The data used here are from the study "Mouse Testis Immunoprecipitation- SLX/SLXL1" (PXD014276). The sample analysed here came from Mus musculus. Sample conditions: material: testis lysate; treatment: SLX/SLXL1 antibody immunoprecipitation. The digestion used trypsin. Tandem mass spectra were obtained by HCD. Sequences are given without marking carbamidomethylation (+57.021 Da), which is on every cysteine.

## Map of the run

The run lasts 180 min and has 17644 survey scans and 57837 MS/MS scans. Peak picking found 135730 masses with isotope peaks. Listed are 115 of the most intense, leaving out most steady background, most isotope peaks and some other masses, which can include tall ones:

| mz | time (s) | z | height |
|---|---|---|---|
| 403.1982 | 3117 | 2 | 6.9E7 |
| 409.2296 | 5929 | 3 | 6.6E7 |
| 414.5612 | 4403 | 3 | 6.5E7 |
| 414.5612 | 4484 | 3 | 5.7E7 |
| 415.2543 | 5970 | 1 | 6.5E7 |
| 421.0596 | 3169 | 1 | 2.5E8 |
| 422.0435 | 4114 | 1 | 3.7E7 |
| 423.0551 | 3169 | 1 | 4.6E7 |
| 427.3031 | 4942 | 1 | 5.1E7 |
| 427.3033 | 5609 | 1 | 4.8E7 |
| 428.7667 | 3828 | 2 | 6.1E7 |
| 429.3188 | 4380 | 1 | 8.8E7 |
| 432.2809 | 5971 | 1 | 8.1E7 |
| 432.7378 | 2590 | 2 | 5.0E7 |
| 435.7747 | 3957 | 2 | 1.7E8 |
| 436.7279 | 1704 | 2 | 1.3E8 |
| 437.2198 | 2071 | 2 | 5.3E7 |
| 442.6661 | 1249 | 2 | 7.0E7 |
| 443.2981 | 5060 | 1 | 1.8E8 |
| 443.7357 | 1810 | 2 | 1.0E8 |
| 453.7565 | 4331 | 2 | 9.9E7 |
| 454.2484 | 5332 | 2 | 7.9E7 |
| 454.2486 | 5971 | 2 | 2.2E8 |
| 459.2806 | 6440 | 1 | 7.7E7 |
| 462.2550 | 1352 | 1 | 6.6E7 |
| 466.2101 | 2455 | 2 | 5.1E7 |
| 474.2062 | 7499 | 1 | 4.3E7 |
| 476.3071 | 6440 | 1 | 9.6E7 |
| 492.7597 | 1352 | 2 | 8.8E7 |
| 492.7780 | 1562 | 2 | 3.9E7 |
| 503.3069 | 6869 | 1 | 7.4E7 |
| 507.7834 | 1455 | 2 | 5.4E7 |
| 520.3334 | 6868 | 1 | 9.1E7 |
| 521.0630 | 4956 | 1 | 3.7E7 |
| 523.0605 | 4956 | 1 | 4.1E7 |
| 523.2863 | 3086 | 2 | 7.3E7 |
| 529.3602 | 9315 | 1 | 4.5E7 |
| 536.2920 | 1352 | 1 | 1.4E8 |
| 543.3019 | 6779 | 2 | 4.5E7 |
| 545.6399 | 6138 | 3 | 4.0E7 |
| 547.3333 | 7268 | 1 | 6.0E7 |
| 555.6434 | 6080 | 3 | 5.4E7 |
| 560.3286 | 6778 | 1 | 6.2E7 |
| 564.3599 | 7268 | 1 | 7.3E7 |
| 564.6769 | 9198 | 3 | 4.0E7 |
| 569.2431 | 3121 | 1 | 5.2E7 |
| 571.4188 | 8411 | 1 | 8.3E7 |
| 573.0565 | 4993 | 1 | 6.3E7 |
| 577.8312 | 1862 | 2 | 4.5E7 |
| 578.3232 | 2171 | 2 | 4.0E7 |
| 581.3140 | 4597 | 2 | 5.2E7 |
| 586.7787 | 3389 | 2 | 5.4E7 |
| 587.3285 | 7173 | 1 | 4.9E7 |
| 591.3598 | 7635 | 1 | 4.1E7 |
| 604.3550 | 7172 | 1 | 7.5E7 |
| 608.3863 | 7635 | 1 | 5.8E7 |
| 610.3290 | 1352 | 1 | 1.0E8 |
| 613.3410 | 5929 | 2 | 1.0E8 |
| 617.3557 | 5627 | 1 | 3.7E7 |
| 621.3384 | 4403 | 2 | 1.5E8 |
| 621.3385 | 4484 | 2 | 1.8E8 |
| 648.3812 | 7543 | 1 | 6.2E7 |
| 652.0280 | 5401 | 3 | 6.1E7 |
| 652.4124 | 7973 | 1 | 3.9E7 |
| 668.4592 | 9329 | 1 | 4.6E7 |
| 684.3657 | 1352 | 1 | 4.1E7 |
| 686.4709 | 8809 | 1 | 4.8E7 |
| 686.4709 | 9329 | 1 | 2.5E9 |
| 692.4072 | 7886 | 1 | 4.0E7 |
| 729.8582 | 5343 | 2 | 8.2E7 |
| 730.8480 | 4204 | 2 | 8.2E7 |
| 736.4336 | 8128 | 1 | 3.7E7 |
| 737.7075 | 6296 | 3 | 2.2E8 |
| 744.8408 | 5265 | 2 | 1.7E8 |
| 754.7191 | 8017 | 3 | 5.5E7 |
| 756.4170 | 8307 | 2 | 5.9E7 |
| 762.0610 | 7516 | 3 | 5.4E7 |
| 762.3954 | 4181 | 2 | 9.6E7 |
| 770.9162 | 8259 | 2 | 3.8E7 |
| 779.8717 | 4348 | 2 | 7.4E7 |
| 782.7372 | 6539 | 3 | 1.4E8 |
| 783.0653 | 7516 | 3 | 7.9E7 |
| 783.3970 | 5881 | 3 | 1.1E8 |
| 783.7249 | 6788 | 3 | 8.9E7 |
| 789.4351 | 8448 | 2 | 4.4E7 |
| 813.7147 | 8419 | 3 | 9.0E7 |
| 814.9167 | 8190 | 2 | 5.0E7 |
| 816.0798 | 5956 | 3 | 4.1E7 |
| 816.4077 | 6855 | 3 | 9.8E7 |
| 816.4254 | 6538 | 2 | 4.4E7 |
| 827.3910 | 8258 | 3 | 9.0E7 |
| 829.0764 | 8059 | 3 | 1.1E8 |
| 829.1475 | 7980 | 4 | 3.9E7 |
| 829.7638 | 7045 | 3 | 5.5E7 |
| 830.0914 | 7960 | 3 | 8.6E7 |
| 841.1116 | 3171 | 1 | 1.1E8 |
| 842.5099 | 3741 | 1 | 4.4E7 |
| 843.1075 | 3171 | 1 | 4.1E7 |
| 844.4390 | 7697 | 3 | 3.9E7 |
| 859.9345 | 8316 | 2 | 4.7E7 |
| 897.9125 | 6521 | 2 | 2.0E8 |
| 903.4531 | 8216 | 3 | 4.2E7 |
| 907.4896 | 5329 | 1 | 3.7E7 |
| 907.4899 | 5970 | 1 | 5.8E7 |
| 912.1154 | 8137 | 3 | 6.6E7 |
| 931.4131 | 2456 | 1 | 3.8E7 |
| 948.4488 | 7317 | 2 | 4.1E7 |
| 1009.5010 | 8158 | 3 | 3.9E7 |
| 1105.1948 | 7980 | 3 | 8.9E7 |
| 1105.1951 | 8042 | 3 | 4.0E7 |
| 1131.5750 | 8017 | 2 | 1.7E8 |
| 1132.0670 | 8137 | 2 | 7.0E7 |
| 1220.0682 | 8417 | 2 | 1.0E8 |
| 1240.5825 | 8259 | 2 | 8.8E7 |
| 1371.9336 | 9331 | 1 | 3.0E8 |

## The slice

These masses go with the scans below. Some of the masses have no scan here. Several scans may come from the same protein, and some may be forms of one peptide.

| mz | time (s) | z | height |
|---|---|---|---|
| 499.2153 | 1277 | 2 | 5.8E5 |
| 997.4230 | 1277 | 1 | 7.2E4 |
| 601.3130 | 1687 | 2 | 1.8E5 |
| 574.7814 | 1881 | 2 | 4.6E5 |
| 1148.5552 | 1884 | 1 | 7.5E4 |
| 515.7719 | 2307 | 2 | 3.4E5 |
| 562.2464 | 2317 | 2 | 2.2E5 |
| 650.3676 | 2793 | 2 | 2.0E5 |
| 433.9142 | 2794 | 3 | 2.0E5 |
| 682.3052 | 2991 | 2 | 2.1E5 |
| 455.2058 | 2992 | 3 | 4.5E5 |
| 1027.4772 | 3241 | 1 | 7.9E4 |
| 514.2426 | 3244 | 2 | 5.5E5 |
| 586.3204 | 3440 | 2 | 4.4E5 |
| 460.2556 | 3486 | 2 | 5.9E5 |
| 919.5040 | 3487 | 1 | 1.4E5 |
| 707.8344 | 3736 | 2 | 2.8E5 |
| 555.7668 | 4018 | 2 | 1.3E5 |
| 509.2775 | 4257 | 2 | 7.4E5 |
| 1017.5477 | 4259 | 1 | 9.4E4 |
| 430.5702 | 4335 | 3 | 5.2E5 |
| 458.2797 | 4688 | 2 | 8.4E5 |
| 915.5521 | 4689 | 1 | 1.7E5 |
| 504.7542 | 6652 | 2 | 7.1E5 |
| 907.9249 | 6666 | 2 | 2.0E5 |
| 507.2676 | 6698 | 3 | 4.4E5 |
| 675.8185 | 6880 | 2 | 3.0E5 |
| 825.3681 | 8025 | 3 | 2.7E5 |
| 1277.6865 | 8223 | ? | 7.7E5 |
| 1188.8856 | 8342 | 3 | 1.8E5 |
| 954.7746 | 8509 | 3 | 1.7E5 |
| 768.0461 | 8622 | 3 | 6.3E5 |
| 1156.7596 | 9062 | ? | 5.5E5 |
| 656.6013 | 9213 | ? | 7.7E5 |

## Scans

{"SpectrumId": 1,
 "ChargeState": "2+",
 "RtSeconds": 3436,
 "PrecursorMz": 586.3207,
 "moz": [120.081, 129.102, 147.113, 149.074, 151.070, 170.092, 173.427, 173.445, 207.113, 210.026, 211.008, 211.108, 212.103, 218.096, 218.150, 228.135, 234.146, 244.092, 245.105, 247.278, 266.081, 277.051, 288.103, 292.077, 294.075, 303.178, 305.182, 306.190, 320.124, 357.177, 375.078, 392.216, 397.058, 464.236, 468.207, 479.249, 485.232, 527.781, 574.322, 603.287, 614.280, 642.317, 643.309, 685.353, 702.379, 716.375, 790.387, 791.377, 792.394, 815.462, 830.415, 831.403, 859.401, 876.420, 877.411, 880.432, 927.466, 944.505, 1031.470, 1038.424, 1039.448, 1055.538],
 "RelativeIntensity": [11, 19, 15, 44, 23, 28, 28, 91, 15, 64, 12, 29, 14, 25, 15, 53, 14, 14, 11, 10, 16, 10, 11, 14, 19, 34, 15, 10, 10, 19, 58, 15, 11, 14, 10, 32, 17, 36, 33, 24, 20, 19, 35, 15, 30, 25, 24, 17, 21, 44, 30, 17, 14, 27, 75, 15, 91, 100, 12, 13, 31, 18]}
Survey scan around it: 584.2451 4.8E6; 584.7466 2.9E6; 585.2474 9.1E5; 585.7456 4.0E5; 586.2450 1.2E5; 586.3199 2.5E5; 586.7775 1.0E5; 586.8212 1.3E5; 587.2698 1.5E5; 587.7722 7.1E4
Peak identities:
- y1, 147.11
- y2, 218.15
- y5, 574.32
- y6, 702.38
- y7, 815.46
- y8, 944.51
- b2, 228.14
- b3, 357.18
- y1-H2O, 129.10
- y6-NH3, 685.35
- y9-NH3, 1055.54
- y9-H2O++, 527.78
- b2-NH3, 211.11
- internal ELQN, 485.23
Likeliest peptide: VQELQNEIAK - 99%
Protein: Coiled-coil domain-containing protein 39 (Ccdc39, Q9D5Y1)

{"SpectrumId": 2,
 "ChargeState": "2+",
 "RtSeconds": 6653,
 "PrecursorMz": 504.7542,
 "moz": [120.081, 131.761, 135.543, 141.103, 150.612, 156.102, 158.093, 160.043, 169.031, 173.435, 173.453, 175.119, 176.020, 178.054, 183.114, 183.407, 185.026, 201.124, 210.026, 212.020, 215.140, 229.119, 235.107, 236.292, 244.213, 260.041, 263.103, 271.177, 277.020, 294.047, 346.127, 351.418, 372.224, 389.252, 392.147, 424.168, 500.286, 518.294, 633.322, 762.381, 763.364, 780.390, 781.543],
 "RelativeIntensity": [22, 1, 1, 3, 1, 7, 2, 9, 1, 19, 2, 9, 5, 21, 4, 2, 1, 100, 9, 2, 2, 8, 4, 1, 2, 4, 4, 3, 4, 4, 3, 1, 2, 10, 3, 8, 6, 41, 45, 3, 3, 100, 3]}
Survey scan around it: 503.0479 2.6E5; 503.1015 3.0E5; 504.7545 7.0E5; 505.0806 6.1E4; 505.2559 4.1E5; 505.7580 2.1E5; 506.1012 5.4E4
Peak identities:
- y1, 175.12
- y3, 389.25
- y4, 518.29
- y5, 633.32
- y6, 780.39
- b2, 229.12
- y1-NH3, 158.09
- y2-NH3, 271.18
- y3-NH3, 372.22
- y4-H2O, 500.29
- y6-H2O, 762.38
- y6-NH3, 763.36
- a2, 201.12
- internal TL, 215.14
- internal FD-CO, 235.11
- internal FD, 263.10
- internal DET, 346.13
- internal FDE, 392.15
- Imm-F, 120.08
Likeliest peptide: DIFDETLR - 99%
Protein: Coiled-coil domain-containing protein 39 (Ccdc39, Q9D5Y1)

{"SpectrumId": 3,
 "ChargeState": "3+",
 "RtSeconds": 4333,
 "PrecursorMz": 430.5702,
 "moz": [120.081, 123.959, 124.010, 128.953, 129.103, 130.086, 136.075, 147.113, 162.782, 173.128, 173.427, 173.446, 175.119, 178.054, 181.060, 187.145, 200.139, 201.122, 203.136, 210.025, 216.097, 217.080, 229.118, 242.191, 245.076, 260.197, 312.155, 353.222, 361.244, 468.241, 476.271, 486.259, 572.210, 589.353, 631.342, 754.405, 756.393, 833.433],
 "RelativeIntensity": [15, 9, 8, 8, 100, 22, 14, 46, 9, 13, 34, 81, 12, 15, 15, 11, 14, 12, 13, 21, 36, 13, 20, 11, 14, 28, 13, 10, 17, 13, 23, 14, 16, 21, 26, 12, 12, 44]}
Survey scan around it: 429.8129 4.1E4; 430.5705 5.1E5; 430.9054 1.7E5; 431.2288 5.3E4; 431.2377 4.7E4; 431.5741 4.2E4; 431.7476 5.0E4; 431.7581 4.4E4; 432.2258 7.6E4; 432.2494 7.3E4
Peak identities:
- y1, 147.11
- y2, 260.20
- y3, 361.24
- y4, 476.27
- y5, 589.35
- b2, 216.10
- y1-H2O, 129.10
- y1-NH3, 130.09
- b3-NH3, 312.16
Likeliest peptide: SQLKDELDTLK - 99%
Protein: Coiled-coil domain-containing protein 39 (Ccdc39, Q9D5Y1)

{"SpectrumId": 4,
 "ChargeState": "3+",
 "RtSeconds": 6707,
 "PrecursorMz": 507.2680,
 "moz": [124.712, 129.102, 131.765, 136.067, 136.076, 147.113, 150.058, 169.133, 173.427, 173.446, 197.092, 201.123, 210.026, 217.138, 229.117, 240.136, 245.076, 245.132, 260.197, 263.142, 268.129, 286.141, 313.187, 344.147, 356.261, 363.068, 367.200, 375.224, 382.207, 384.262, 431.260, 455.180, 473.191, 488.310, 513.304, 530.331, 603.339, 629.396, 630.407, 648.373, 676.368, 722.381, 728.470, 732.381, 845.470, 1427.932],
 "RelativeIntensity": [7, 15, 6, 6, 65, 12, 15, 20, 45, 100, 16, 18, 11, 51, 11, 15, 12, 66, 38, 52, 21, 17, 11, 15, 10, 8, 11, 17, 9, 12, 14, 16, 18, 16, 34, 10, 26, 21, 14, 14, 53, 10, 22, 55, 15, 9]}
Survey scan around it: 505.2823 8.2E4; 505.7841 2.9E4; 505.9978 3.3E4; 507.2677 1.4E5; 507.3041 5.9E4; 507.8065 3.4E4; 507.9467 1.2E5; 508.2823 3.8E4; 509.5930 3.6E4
Peak identities: nothing assigned
Likeliest peptide: not identified
Seems to contain ions of: KAALEYLEDIDLK/3 at m/z 507.61, with y1 147.11, y2 260.20, y3 375.22, b4 384.26, y4 488.31, b5 513.30, y5 603.34, b6 676.37, y6 732.38

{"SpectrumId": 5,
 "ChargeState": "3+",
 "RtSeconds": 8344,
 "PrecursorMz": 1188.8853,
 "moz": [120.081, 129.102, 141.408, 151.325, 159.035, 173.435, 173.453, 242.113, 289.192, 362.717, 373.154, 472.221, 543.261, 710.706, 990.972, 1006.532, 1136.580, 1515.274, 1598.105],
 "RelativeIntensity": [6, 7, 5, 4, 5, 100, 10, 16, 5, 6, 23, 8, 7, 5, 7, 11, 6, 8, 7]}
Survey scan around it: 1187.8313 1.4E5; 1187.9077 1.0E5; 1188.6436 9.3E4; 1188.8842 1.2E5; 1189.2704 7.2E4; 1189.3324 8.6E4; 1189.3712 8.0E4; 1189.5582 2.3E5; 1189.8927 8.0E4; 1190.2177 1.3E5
Peak identities:
- b2, 242.11
- b3, 373.15
- b4, 472.22
- b5, 543.26
Likeliest peptide: (ac)-AQMVAGDQDAGTLWVPSQSESQTESDISTQSLR - 60%
Protein: Histone H1.9 (H1-9, Q9QYL0), if the peptide is right

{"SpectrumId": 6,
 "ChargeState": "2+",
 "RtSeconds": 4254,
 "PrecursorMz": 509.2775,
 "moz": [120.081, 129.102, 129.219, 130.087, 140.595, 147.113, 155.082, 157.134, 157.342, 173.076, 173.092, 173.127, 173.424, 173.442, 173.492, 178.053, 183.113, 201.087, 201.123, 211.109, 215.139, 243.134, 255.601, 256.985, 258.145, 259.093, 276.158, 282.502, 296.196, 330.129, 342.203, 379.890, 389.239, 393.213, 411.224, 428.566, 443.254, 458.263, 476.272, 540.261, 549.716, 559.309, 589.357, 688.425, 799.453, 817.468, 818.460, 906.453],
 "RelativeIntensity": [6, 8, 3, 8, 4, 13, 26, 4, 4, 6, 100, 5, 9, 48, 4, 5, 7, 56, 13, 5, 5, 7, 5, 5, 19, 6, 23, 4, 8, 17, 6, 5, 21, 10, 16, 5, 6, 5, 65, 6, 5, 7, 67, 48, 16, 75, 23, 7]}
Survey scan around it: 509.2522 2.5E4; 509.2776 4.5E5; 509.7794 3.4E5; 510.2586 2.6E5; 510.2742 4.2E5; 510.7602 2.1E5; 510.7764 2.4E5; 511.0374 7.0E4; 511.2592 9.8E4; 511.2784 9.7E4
Peak identities:
- y1, 147.11
- y2, 276.16
- y3, 389.24
- y4, 476.27
- y5, 589.36
- y6, 688.43
- y7, 817.47
- b2, 201.09
- b3, 330.13
- y1-H2O, 129.10
- y1-NH3, 130.09
- y2-H2O, 258.15
- y4-H2O, 458.26
- y7-H2O, 799.45
- a2, 173.09
- internal LS-CO, 173.13
- internal LS-H2O, 183.11
- internal LS, 201.12
- internal LE-CO, 215.14
- internal LE, 243.13
- internal EE, 259.09
- internal EVL, 342.20
- internal LSLE, 443.25
Likeliest peptide: AEEVLSLEK - 99%
Protein: Coiled-coil domain-containing protein 39 (Ccdc39, Q9D5Y1)

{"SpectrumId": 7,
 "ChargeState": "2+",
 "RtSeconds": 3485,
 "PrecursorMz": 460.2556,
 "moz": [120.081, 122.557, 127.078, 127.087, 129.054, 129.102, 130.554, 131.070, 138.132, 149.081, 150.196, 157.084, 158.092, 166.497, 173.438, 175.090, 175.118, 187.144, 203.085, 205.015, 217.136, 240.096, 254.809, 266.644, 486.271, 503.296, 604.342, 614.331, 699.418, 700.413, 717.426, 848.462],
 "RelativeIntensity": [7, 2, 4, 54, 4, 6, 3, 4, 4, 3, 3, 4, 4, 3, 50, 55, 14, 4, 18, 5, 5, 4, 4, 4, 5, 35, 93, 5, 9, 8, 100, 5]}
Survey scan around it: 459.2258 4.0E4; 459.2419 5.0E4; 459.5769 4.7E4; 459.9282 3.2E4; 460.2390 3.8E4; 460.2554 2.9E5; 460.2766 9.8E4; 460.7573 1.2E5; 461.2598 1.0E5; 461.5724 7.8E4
Peak identities:
- y1, 175.12
- y4, 503.30
- y5, 604.34
- y6, 717.43
- y7, 848.46
- b2, 203.09
- y1-NH3, 158.09
- y4-NH3, 486.27
- y6-H2O, 699.42
- a2, 175.09
Likeliest peptide: AMLTSQIR - 99%
Protein: Coiled-coil domain-containing protein 39 (Ccdc39, Q9D5Y1)

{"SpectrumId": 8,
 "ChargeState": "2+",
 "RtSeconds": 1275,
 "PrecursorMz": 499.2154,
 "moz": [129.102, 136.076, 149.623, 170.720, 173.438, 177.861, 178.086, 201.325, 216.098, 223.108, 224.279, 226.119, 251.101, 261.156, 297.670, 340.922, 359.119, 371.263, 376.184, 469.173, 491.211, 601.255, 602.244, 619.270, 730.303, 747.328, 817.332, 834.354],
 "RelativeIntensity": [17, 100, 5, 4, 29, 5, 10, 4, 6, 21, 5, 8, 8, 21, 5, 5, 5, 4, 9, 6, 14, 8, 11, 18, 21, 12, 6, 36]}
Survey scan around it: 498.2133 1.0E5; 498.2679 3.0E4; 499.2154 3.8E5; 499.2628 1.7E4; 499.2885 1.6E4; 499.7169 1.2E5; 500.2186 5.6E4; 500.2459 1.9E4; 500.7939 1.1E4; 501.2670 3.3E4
Peak identities:
- y2, 261.16
- y3, 376.18
- y4, 491.21
- y5, 619.27
- y6, 747.33
- y7, 834.35
- b2, 251.10
- y1-H2O, 129.10
- y5-H2O, 601.26
- y5-NH3, 602.24
- y6-NH3, 730.30
- y7-NH3, 817.33
- a2, 223.11
- internal SQ, 216.10
- internal QDD, 359.12
- Imm-Y, 136.08
Likeliest peptide: YSQQDDNK - 99%
Protein: Coiled-coil domain-containing protein 39 (Ccdc39, Q9D5Y1)

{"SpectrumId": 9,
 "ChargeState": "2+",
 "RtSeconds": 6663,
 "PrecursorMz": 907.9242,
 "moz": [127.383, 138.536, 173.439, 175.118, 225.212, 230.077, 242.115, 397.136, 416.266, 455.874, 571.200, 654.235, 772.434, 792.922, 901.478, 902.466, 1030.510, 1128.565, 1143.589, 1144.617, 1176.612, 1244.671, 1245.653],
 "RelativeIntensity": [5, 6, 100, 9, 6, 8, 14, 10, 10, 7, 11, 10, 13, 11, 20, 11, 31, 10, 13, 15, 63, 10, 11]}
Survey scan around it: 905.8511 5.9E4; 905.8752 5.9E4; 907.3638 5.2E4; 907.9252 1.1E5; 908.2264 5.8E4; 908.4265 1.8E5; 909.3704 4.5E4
Peak identities:
- y1, 175.12
- y3, 416.27
- y6, 772.43
- y7, 901.48
- y8, 1030.51
- y9, 1143.59
- y10, 1244.67
- b5, 571.20
- b6-H2O, 654.24
Likeliest peptide: (pyro)-QTDNETLEEQDIQLR - 99%
Protein: Coiled-coil domain-containing protein 39 (Ccdc39, Q9D5Y1)

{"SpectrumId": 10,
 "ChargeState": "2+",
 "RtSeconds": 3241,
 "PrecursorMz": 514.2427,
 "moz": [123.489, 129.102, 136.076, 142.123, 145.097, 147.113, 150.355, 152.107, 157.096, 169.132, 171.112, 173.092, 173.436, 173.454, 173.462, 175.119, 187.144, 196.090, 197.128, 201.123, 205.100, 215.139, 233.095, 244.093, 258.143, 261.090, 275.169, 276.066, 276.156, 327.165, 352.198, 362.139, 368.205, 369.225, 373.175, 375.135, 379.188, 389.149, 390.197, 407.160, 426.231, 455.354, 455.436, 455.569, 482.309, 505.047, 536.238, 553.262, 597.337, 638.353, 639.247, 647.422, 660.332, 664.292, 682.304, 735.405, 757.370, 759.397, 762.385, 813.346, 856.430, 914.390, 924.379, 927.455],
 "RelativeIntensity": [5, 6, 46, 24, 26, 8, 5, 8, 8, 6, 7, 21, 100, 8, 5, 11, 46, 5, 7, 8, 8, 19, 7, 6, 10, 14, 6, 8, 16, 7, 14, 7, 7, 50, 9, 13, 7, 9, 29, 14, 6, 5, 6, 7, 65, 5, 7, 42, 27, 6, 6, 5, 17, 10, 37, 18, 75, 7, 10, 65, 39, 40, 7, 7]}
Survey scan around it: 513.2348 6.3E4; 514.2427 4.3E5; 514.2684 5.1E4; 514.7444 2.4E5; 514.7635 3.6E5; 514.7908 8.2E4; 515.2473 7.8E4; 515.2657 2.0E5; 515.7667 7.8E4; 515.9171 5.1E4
Peak identities:
- y1, 147.11
- y2, 276.16
- y3, 390.20
- y4, 553.26
- y5, 682.30
- y6, 813.35
- y7, 914.39
- b2, 215.14
- y1-H2O, 129.10
- y2-H2O, 258.14
- y3-NH3, 373.18
- y4-NH3, 536.24
- y5-H2O, 664.29
- b2-H2O, 197.13
- a2, 187.14
- internal TME, 362.14
- Imm-Y, 136.08
Likeliest peptide: LTMEYNEK - 99%
Protein: Coiled-coil domain-containing protein 39 (Ccdc39, Q9D5Y1)
Looks chimeric with: TAVCDIPPR/2 at m/z 514.76, with b2 173.09, y1 175.12, y3 369.23, y4 482.31, y5 597.34, y6 757.37, y7 856.43

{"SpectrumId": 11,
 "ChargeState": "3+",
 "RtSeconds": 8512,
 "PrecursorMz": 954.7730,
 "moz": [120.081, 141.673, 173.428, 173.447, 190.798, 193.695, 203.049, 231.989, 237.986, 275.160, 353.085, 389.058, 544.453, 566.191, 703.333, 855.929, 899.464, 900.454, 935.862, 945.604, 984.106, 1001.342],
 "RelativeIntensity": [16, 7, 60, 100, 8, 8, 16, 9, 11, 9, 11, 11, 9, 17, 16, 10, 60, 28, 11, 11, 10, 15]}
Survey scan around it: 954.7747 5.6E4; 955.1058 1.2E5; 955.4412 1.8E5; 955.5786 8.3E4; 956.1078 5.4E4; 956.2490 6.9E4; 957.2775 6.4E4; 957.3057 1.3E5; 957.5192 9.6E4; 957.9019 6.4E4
Peak identities:
- y6, 703.33
- y8, 899.46
- b1, 203.05
- b4, 566.19
- Imm-F, 120.08
Likeliest peptide: (ac)-CSEFLSELHWEDGFAIPVANQENK - 60%
Protein: Coiled-coil domain-containing protein 39 (Ccdc39, Q9D5Y1), if the peptide is right

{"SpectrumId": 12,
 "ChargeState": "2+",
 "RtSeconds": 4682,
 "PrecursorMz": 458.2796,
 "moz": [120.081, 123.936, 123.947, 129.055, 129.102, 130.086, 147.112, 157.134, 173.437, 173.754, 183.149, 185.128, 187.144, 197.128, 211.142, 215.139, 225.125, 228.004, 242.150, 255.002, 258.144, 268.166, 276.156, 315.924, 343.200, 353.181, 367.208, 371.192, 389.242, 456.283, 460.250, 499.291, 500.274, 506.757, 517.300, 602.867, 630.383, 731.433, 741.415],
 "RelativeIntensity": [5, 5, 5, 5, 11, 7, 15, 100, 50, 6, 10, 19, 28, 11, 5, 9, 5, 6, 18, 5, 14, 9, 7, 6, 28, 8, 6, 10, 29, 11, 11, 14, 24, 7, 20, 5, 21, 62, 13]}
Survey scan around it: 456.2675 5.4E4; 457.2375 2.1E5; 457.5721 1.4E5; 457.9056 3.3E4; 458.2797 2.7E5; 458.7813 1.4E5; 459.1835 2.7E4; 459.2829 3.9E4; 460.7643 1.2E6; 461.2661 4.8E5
Peak identities:
- y1, 147.11
- y2, 276.16
- y3, 389.24
- y4, 517.30
- y5, 630.38
- y6, 731.43
- b2, 185.13
- y1-H2O, 129.10
- y1-NH3, 130.09
- y2-H2O, 258.14
- y4-H2O, 499.29
- y4-NH3, 500.27
- b3-H2O, 268.17
- a2, 157.13
- internal LT-CO, 187.14
- internal LT-H2O, 197.13
- internal LT, 215.14
- internal LQ, 242.15
- internal TLQ, 343.20
- internal QLE-H2O, 353.18
- internal QLE, 371.19
- internal LTLQ, 456.28
Likeliest peptide: ALTLQLEK - 99%
Protein: Coiled-coil domain-containing protein 39 (Ccdc39, Q9D5Y1)

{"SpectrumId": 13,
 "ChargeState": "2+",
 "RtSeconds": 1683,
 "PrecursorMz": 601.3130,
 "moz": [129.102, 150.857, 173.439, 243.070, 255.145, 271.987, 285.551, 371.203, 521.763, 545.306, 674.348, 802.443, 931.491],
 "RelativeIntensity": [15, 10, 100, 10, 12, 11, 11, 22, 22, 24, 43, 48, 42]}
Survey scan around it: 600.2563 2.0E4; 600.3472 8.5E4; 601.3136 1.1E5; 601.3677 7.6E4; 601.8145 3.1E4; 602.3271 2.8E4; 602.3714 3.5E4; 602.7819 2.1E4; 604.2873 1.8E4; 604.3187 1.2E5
Peak identities:
- y4, 545.31
- y5, 674.35
- y6, 802.44
- y7, 931.49
- y8-NH3++, 521.76
Likeliest peptide: AAQEKEELQR - 90%
Protein: Coiled-coil domain-containing protein 39 (Ccdc39, Q9D5Y1)

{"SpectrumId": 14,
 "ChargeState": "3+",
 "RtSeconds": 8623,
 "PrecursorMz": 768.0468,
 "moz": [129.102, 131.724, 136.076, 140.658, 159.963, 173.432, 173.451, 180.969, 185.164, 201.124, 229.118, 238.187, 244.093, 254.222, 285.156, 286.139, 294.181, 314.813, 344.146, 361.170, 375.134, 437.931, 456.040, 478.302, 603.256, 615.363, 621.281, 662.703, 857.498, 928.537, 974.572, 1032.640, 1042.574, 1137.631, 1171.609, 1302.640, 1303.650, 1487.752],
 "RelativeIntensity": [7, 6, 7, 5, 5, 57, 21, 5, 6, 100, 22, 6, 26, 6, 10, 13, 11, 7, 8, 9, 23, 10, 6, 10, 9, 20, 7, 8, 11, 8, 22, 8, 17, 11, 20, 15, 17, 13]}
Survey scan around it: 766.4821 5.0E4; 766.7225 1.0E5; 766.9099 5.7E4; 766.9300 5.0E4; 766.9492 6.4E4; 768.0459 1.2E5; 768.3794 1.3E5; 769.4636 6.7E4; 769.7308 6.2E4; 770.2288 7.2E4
Peak identities:
- y2, 294.18
- y4, 478.30
- y5, 615.36
- y7, 857.50
- y8, 928.54
- y9, 1042.57
- y10, 1171.61
- y11, 1302.64
- y13, 1487.75
- b2, 229.12
- b3, 344.15
- b5, 603.26
- y1-H2O, 129.10
- a2, 201.12
- internal DQ, 244.09
- internal VNA, 285.16
- internal DQM, 375.13
- y11 M+1, 1303.65
Likeliest peptide: DIDQMLVNAMENAEIHAIFK - 99%
Protein: Coiled-coil domain-containing protein 39 (Ccdc39, Q9D5Y1)

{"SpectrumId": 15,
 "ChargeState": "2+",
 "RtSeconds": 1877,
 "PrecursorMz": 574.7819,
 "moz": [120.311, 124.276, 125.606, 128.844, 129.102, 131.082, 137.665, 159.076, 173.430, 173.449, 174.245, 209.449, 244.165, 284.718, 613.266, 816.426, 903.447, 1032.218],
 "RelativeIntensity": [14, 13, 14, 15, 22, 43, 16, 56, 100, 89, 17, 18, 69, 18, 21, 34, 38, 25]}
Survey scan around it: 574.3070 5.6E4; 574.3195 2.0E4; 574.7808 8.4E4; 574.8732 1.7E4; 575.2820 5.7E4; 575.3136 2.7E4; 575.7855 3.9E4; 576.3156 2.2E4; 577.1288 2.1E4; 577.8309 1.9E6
Peak identities:
- y2, 244.17
- y8, 816.43
- y9, 903.45
- b2, 159.08
- y1-H2O, 129.10
- a2, 131.08
Likeliest peptide: SASSGSNSNIPK - 90%
Protein: Coiled-coil domain-containing protein 39 (Ccdc39, Q9D5Y1)

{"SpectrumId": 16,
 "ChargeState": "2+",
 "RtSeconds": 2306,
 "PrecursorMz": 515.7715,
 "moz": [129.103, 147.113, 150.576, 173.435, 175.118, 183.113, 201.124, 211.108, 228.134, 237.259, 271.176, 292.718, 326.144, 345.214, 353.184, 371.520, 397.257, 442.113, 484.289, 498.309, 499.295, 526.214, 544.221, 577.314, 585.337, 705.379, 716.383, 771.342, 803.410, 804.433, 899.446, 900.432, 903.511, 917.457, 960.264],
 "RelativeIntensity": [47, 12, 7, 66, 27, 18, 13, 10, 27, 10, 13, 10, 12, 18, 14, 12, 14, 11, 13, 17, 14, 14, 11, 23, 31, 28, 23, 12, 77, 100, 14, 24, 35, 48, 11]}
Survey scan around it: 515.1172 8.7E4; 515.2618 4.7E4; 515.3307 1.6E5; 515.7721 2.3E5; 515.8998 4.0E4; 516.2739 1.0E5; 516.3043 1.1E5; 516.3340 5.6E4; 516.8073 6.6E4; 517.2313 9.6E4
Peak identities:
- y1, 147.11
- y3, 397.26
- y4, 484.29
- y5, 585.34
- y6, 716.38
- y7, 803.41
- y8, 917.46
- b2, 228.13
- b7, 771.34
- y1-H2O, 129.10
- y8-H2O, 899.45
- y8-NH3, 900.43
- b2-NH3, 211.11
Likeliest peptide: INSMTSHLK - 99%
Protein: Coiled-coil domain-containing protein 39 (Ccdc39, Q9D5Y1)

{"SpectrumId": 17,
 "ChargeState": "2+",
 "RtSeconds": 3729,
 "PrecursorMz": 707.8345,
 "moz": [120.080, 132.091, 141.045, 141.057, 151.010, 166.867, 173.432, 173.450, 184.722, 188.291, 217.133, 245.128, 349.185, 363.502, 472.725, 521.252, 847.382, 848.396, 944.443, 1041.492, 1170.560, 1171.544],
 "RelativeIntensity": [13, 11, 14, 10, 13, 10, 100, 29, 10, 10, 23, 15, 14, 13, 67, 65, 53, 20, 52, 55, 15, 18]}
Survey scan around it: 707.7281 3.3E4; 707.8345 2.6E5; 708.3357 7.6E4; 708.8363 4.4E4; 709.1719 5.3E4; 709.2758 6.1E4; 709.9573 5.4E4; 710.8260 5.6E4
Peak identities:
- y3, 349.19
- y8, 847.38
- y9, 944.44
- y9++, 472.73
- y10, 1041.49
- y10++, 521.25
- b2, 245.13
- a2, 217.13
- Imm-F, 120.08
Likeliest peptide: FPEPPPATNDSSR - 90%
Protein: Coiled-coil domain-containing protein 39 (Ccdc39, Q9D5Y1)

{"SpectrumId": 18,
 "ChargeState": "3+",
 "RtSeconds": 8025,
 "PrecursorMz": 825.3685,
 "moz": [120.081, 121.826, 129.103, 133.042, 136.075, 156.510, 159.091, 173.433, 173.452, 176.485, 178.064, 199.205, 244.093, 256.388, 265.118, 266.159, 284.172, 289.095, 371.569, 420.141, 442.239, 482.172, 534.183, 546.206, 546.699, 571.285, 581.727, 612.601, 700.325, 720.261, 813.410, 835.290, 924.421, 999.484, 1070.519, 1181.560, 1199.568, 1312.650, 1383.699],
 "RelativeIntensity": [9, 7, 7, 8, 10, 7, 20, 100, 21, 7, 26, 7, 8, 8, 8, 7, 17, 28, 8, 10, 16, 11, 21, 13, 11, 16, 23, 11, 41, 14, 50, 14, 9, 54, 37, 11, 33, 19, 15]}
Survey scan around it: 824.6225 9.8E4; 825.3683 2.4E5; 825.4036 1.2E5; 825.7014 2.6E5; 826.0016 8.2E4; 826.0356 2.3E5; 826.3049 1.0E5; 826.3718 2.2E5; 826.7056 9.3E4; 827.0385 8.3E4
Peak identities:
- y2, 284.17
- y4, 442.24
- y5, 571.29
- y6, 700.33
- y7, 813.41
- y8, 999.48
- y9, 1070.52
- y10, 1199.57
- y11, 1312.65
- y12, 1383.70
- b2, 289.10
- b3, 420.14
- b4, 534.18
- b5, 720.26
- b6, 835.29
- y1-H2O, 129.10
- y2-H2O, 266.16
- y10-H2O, 1181.56
- a1, 133.04
- internal DQ, 244.09
- Imm-W, 159.09
Likeliest peptide: CQMNWDQQALEAWLEESAHK - 99%
Protein: Coiled-coil domain-containing protein 39 (Ccdc39, Q9D5Y1)

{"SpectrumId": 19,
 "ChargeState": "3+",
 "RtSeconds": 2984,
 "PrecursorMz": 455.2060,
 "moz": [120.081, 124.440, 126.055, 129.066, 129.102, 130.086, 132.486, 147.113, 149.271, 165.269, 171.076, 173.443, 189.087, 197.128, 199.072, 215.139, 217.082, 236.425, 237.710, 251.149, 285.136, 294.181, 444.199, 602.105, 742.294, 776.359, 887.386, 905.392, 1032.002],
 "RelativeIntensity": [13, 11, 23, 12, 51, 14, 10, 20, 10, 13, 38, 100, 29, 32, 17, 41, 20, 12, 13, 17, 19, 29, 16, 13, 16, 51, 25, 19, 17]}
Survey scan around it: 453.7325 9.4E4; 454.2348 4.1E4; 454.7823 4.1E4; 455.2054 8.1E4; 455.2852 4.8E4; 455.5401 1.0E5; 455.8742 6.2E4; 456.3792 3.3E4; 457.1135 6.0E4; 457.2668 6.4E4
Peak identities:
- y1, 147.11
- y2, 294.18
- y6, 776.36
- y7, 905.39
- b2, 217.08
- y1-H2O, 129.10
- y1-NH3, 130.09
- y7-H2O, 887.39
- y7-H2O++, 444.20
- b2-H2O, 199.07
- a2, 189.09
- Imm-F, 120.08
Likeliest peptide: ESEIESEEHFK - 99%
Protein: Coiled-coil domain-containing protein 39 (Ccdc39, Q9D5Y1)

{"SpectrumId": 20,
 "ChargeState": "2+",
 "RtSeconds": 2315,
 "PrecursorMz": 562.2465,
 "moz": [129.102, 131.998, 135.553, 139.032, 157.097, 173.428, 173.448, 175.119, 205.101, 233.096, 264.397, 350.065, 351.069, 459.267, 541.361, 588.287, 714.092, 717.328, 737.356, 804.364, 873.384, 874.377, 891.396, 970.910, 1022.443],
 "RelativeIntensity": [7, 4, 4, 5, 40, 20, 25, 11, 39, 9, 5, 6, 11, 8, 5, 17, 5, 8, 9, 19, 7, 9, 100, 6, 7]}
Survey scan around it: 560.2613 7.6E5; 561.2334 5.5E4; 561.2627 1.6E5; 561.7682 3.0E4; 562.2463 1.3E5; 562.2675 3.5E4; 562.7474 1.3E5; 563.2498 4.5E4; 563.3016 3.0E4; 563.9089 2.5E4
Peak identities:
- y1, 175.12
- y4, 588.29
- y5, 717.33
- y6, 804.36
- y7, 891.40
- y8, 1022.44
- b2, 233.10
- y7-H2O, 873.38
- y7-NH3, 874.38
- a2, 205.10
Likeliest peptide: TMSSEFHER - 99%
Protein: Coiled-coil domain-containing protein 39 (Ccdc39, Q9D5Y1)

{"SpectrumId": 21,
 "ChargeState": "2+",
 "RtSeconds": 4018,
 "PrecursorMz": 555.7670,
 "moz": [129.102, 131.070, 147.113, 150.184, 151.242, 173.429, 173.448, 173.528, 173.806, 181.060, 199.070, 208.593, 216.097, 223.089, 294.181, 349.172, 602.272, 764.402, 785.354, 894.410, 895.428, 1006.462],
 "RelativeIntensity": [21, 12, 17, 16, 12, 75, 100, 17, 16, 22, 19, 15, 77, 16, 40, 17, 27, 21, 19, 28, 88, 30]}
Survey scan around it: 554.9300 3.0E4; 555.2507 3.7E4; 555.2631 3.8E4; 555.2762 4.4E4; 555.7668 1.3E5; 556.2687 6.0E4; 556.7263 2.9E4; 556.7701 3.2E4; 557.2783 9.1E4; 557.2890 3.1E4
Peak identities:
- y1, 147.11
- y2, 294.18
- y6, 764.40
- y7, 895.43
- b2, 216.10
- y1-H2O, 129.10
- y8-NH3, 1006.46
- b2-NH3, 199.07
Likeliest peptide: SQMENNIFK - 99%
Protein: Coiled-coil domain-containing protein 39 (Ccdc39, Q9D5Y1)

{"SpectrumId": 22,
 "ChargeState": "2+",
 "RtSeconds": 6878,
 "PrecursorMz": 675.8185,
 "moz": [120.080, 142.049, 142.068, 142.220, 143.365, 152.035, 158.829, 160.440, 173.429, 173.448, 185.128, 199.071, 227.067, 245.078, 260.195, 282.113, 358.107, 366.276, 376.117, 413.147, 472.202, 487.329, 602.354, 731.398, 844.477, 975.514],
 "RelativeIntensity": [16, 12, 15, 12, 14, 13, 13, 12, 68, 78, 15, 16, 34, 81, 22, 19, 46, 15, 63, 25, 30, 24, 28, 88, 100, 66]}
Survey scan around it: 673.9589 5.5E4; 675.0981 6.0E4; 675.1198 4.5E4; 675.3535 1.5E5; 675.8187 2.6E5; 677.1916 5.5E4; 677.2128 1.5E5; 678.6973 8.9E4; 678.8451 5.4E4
Peak identities:
- y2, 260.20
- y4, 487.33
- y5, 602.35
- y6, 731.40
- y7, 844.48
- y8, 975.51
- b2, 245.08
- b3, 376.12
- b2-H2O, 227.07
- b3-H2O, 358.11
- internal IEDN, 472.20
Likeliest peptide: EDMMIEDNLLK - 99%
Protein: Coiled-coil domain-containing protein 39 (Ccdc39, Q9D5Y1)

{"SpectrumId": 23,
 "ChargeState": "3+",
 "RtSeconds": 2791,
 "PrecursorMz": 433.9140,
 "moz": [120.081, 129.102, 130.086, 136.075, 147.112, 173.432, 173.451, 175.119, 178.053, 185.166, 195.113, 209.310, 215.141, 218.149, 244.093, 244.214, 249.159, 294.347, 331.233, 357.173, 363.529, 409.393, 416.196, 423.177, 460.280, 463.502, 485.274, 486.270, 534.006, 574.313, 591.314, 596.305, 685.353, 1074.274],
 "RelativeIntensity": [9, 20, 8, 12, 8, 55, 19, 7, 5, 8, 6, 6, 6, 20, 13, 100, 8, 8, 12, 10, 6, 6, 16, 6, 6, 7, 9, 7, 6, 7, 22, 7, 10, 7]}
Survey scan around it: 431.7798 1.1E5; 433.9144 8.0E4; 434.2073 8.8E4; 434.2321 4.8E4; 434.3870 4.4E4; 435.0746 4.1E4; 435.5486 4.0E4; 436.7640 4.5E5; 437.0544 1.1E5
Relative to scan 1, this peptide measures about 128.09 Da heavier. Shared peaks include scan 1's y1, y2 and y5. Shifted by that mass: scan 1's b3 to 485.27 (b4 here).
Peak identities:
- y1, 147.11
- y2, 218.15
- y3, 331.23
- y4, 460.28
- y5, 574.31
- b4, 485.27
- y1-H2O, 129.10
- y1-NH3, 130.09
- y6-NH3, 685.35
Likeliest peptide: KVQELQNEIAK - 99%
Protein: Coiled-coil domain-containing protein 39 (Ccdc39, Q9D5Y1)

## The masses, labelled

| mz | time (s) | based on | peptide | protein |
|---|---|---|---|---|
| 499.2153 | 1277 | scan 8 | YSQQDDNK | Ccdc39 |
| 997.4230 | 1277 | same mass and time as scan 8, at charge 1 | YSQQDDNK | Ccdc39 |
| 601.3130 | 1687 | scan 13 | AAQEKEELQR | Ccdc39 |
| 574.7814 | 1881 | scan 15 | SASSGSNSNIPK | Ccdc39 |
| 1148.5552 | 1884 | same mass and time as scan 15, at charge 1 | SASSGSNSNIPK | Ccdc39 |
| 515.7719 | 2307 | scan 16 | INSMTSHLK | Ccdc39 |
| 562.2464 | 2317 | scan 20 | TMSSEFHER | Ccdc39 |
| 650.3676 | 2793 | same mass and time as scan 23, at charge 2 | KVQELQNEIAK | Ccdc39 |
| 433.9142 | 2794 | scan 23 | KVQELQNEIAK | Ccdc39 |
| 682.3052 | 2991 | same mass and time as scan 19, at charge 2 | ESEIESEEHFK | Ccdc39 |
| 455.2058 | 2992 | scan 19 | ESEIESEEHFK | Ccdc39 |
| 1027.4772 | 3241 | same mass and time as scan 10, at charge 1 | LTMEYNEK | Ccdc39 |
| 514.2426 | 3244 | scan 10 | LTMEYNEK | Ccdc39 |
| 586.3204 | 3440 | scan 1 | VQELQNEIAK | Ccdc39 |
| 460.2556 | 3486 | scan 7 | AMLTSQIR | Ccdc39 |
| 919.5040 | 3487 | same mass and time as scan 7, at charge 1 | AMLTSQIR | Ccdc39 |
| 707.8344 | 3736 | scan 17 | FPEPPPATNDSSR | Ccdc39 |
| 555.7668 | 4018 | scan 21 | SQMENNIFK | Ccdc39 |
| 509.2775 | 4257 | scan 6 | AEEVLSLEK | Ccdc39 |
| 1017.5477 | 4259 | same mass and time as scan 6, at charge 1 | AEEVLSLEK | Ccdc39 |
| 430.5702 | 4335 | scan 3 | SQLKDELDTLK | Ccdc39 |
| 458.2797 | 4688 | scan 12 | ALTLQLEK | Ccdc39 |
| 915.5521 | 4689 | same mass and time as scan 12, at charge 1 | ALTLQLEK | Ccdc39 |
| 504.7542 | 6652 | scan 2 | DIFDETLR | Ccdc39 |
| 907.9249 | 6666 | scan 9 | (pyro)-QTDNETLEEQDIQLR | Ccdc39 |
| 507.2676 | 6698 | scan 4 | unlabelled | - |
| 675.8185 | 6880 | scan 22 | EDMMIEDNLLK | Ccdc39 |
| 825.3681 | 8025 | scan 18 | CQMNWDQQALEAWLEESAHK | Ccdc39 |
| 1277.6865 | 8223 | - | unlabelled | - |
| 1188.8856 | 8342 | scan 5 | (ac)-AQMVAGDQDAGTLWVPSQSESQTESDISTQSLR (uncertain) | H1-9, if the peptide is right |
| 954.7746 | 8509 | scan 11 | (ac)-CSEFLSELHWEDGFAIPVANQENK (uncertain) | Ccdc39, if the peptide is right |
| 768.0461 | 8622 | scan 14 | DIDQMLVNAMENAEIHAIFK | Ccdc39 |
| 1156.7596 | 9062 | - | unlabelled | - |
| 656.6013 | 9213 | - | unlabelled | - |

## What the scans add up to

- Scans 1, 2, 3, 6, 7, 8, 9, 10, 12, 13, 14, 15, 16, 17, 18, 19, 20, 21, 22 and 23: 20 peptides of Coiled-coil domain-containing protein 39 (Ccdc39, Q9D5Y1). These scans cover residues 52-60, 77-87, 116-124, 134-153, 163-170, 173-188, 305-315, 338-345, 405-415, 555-565, 579-587, 608-615, 623-631, 667-676, 815-829, 837-856 and 907-931 of its 937 residues. Scan 11 may belong here too.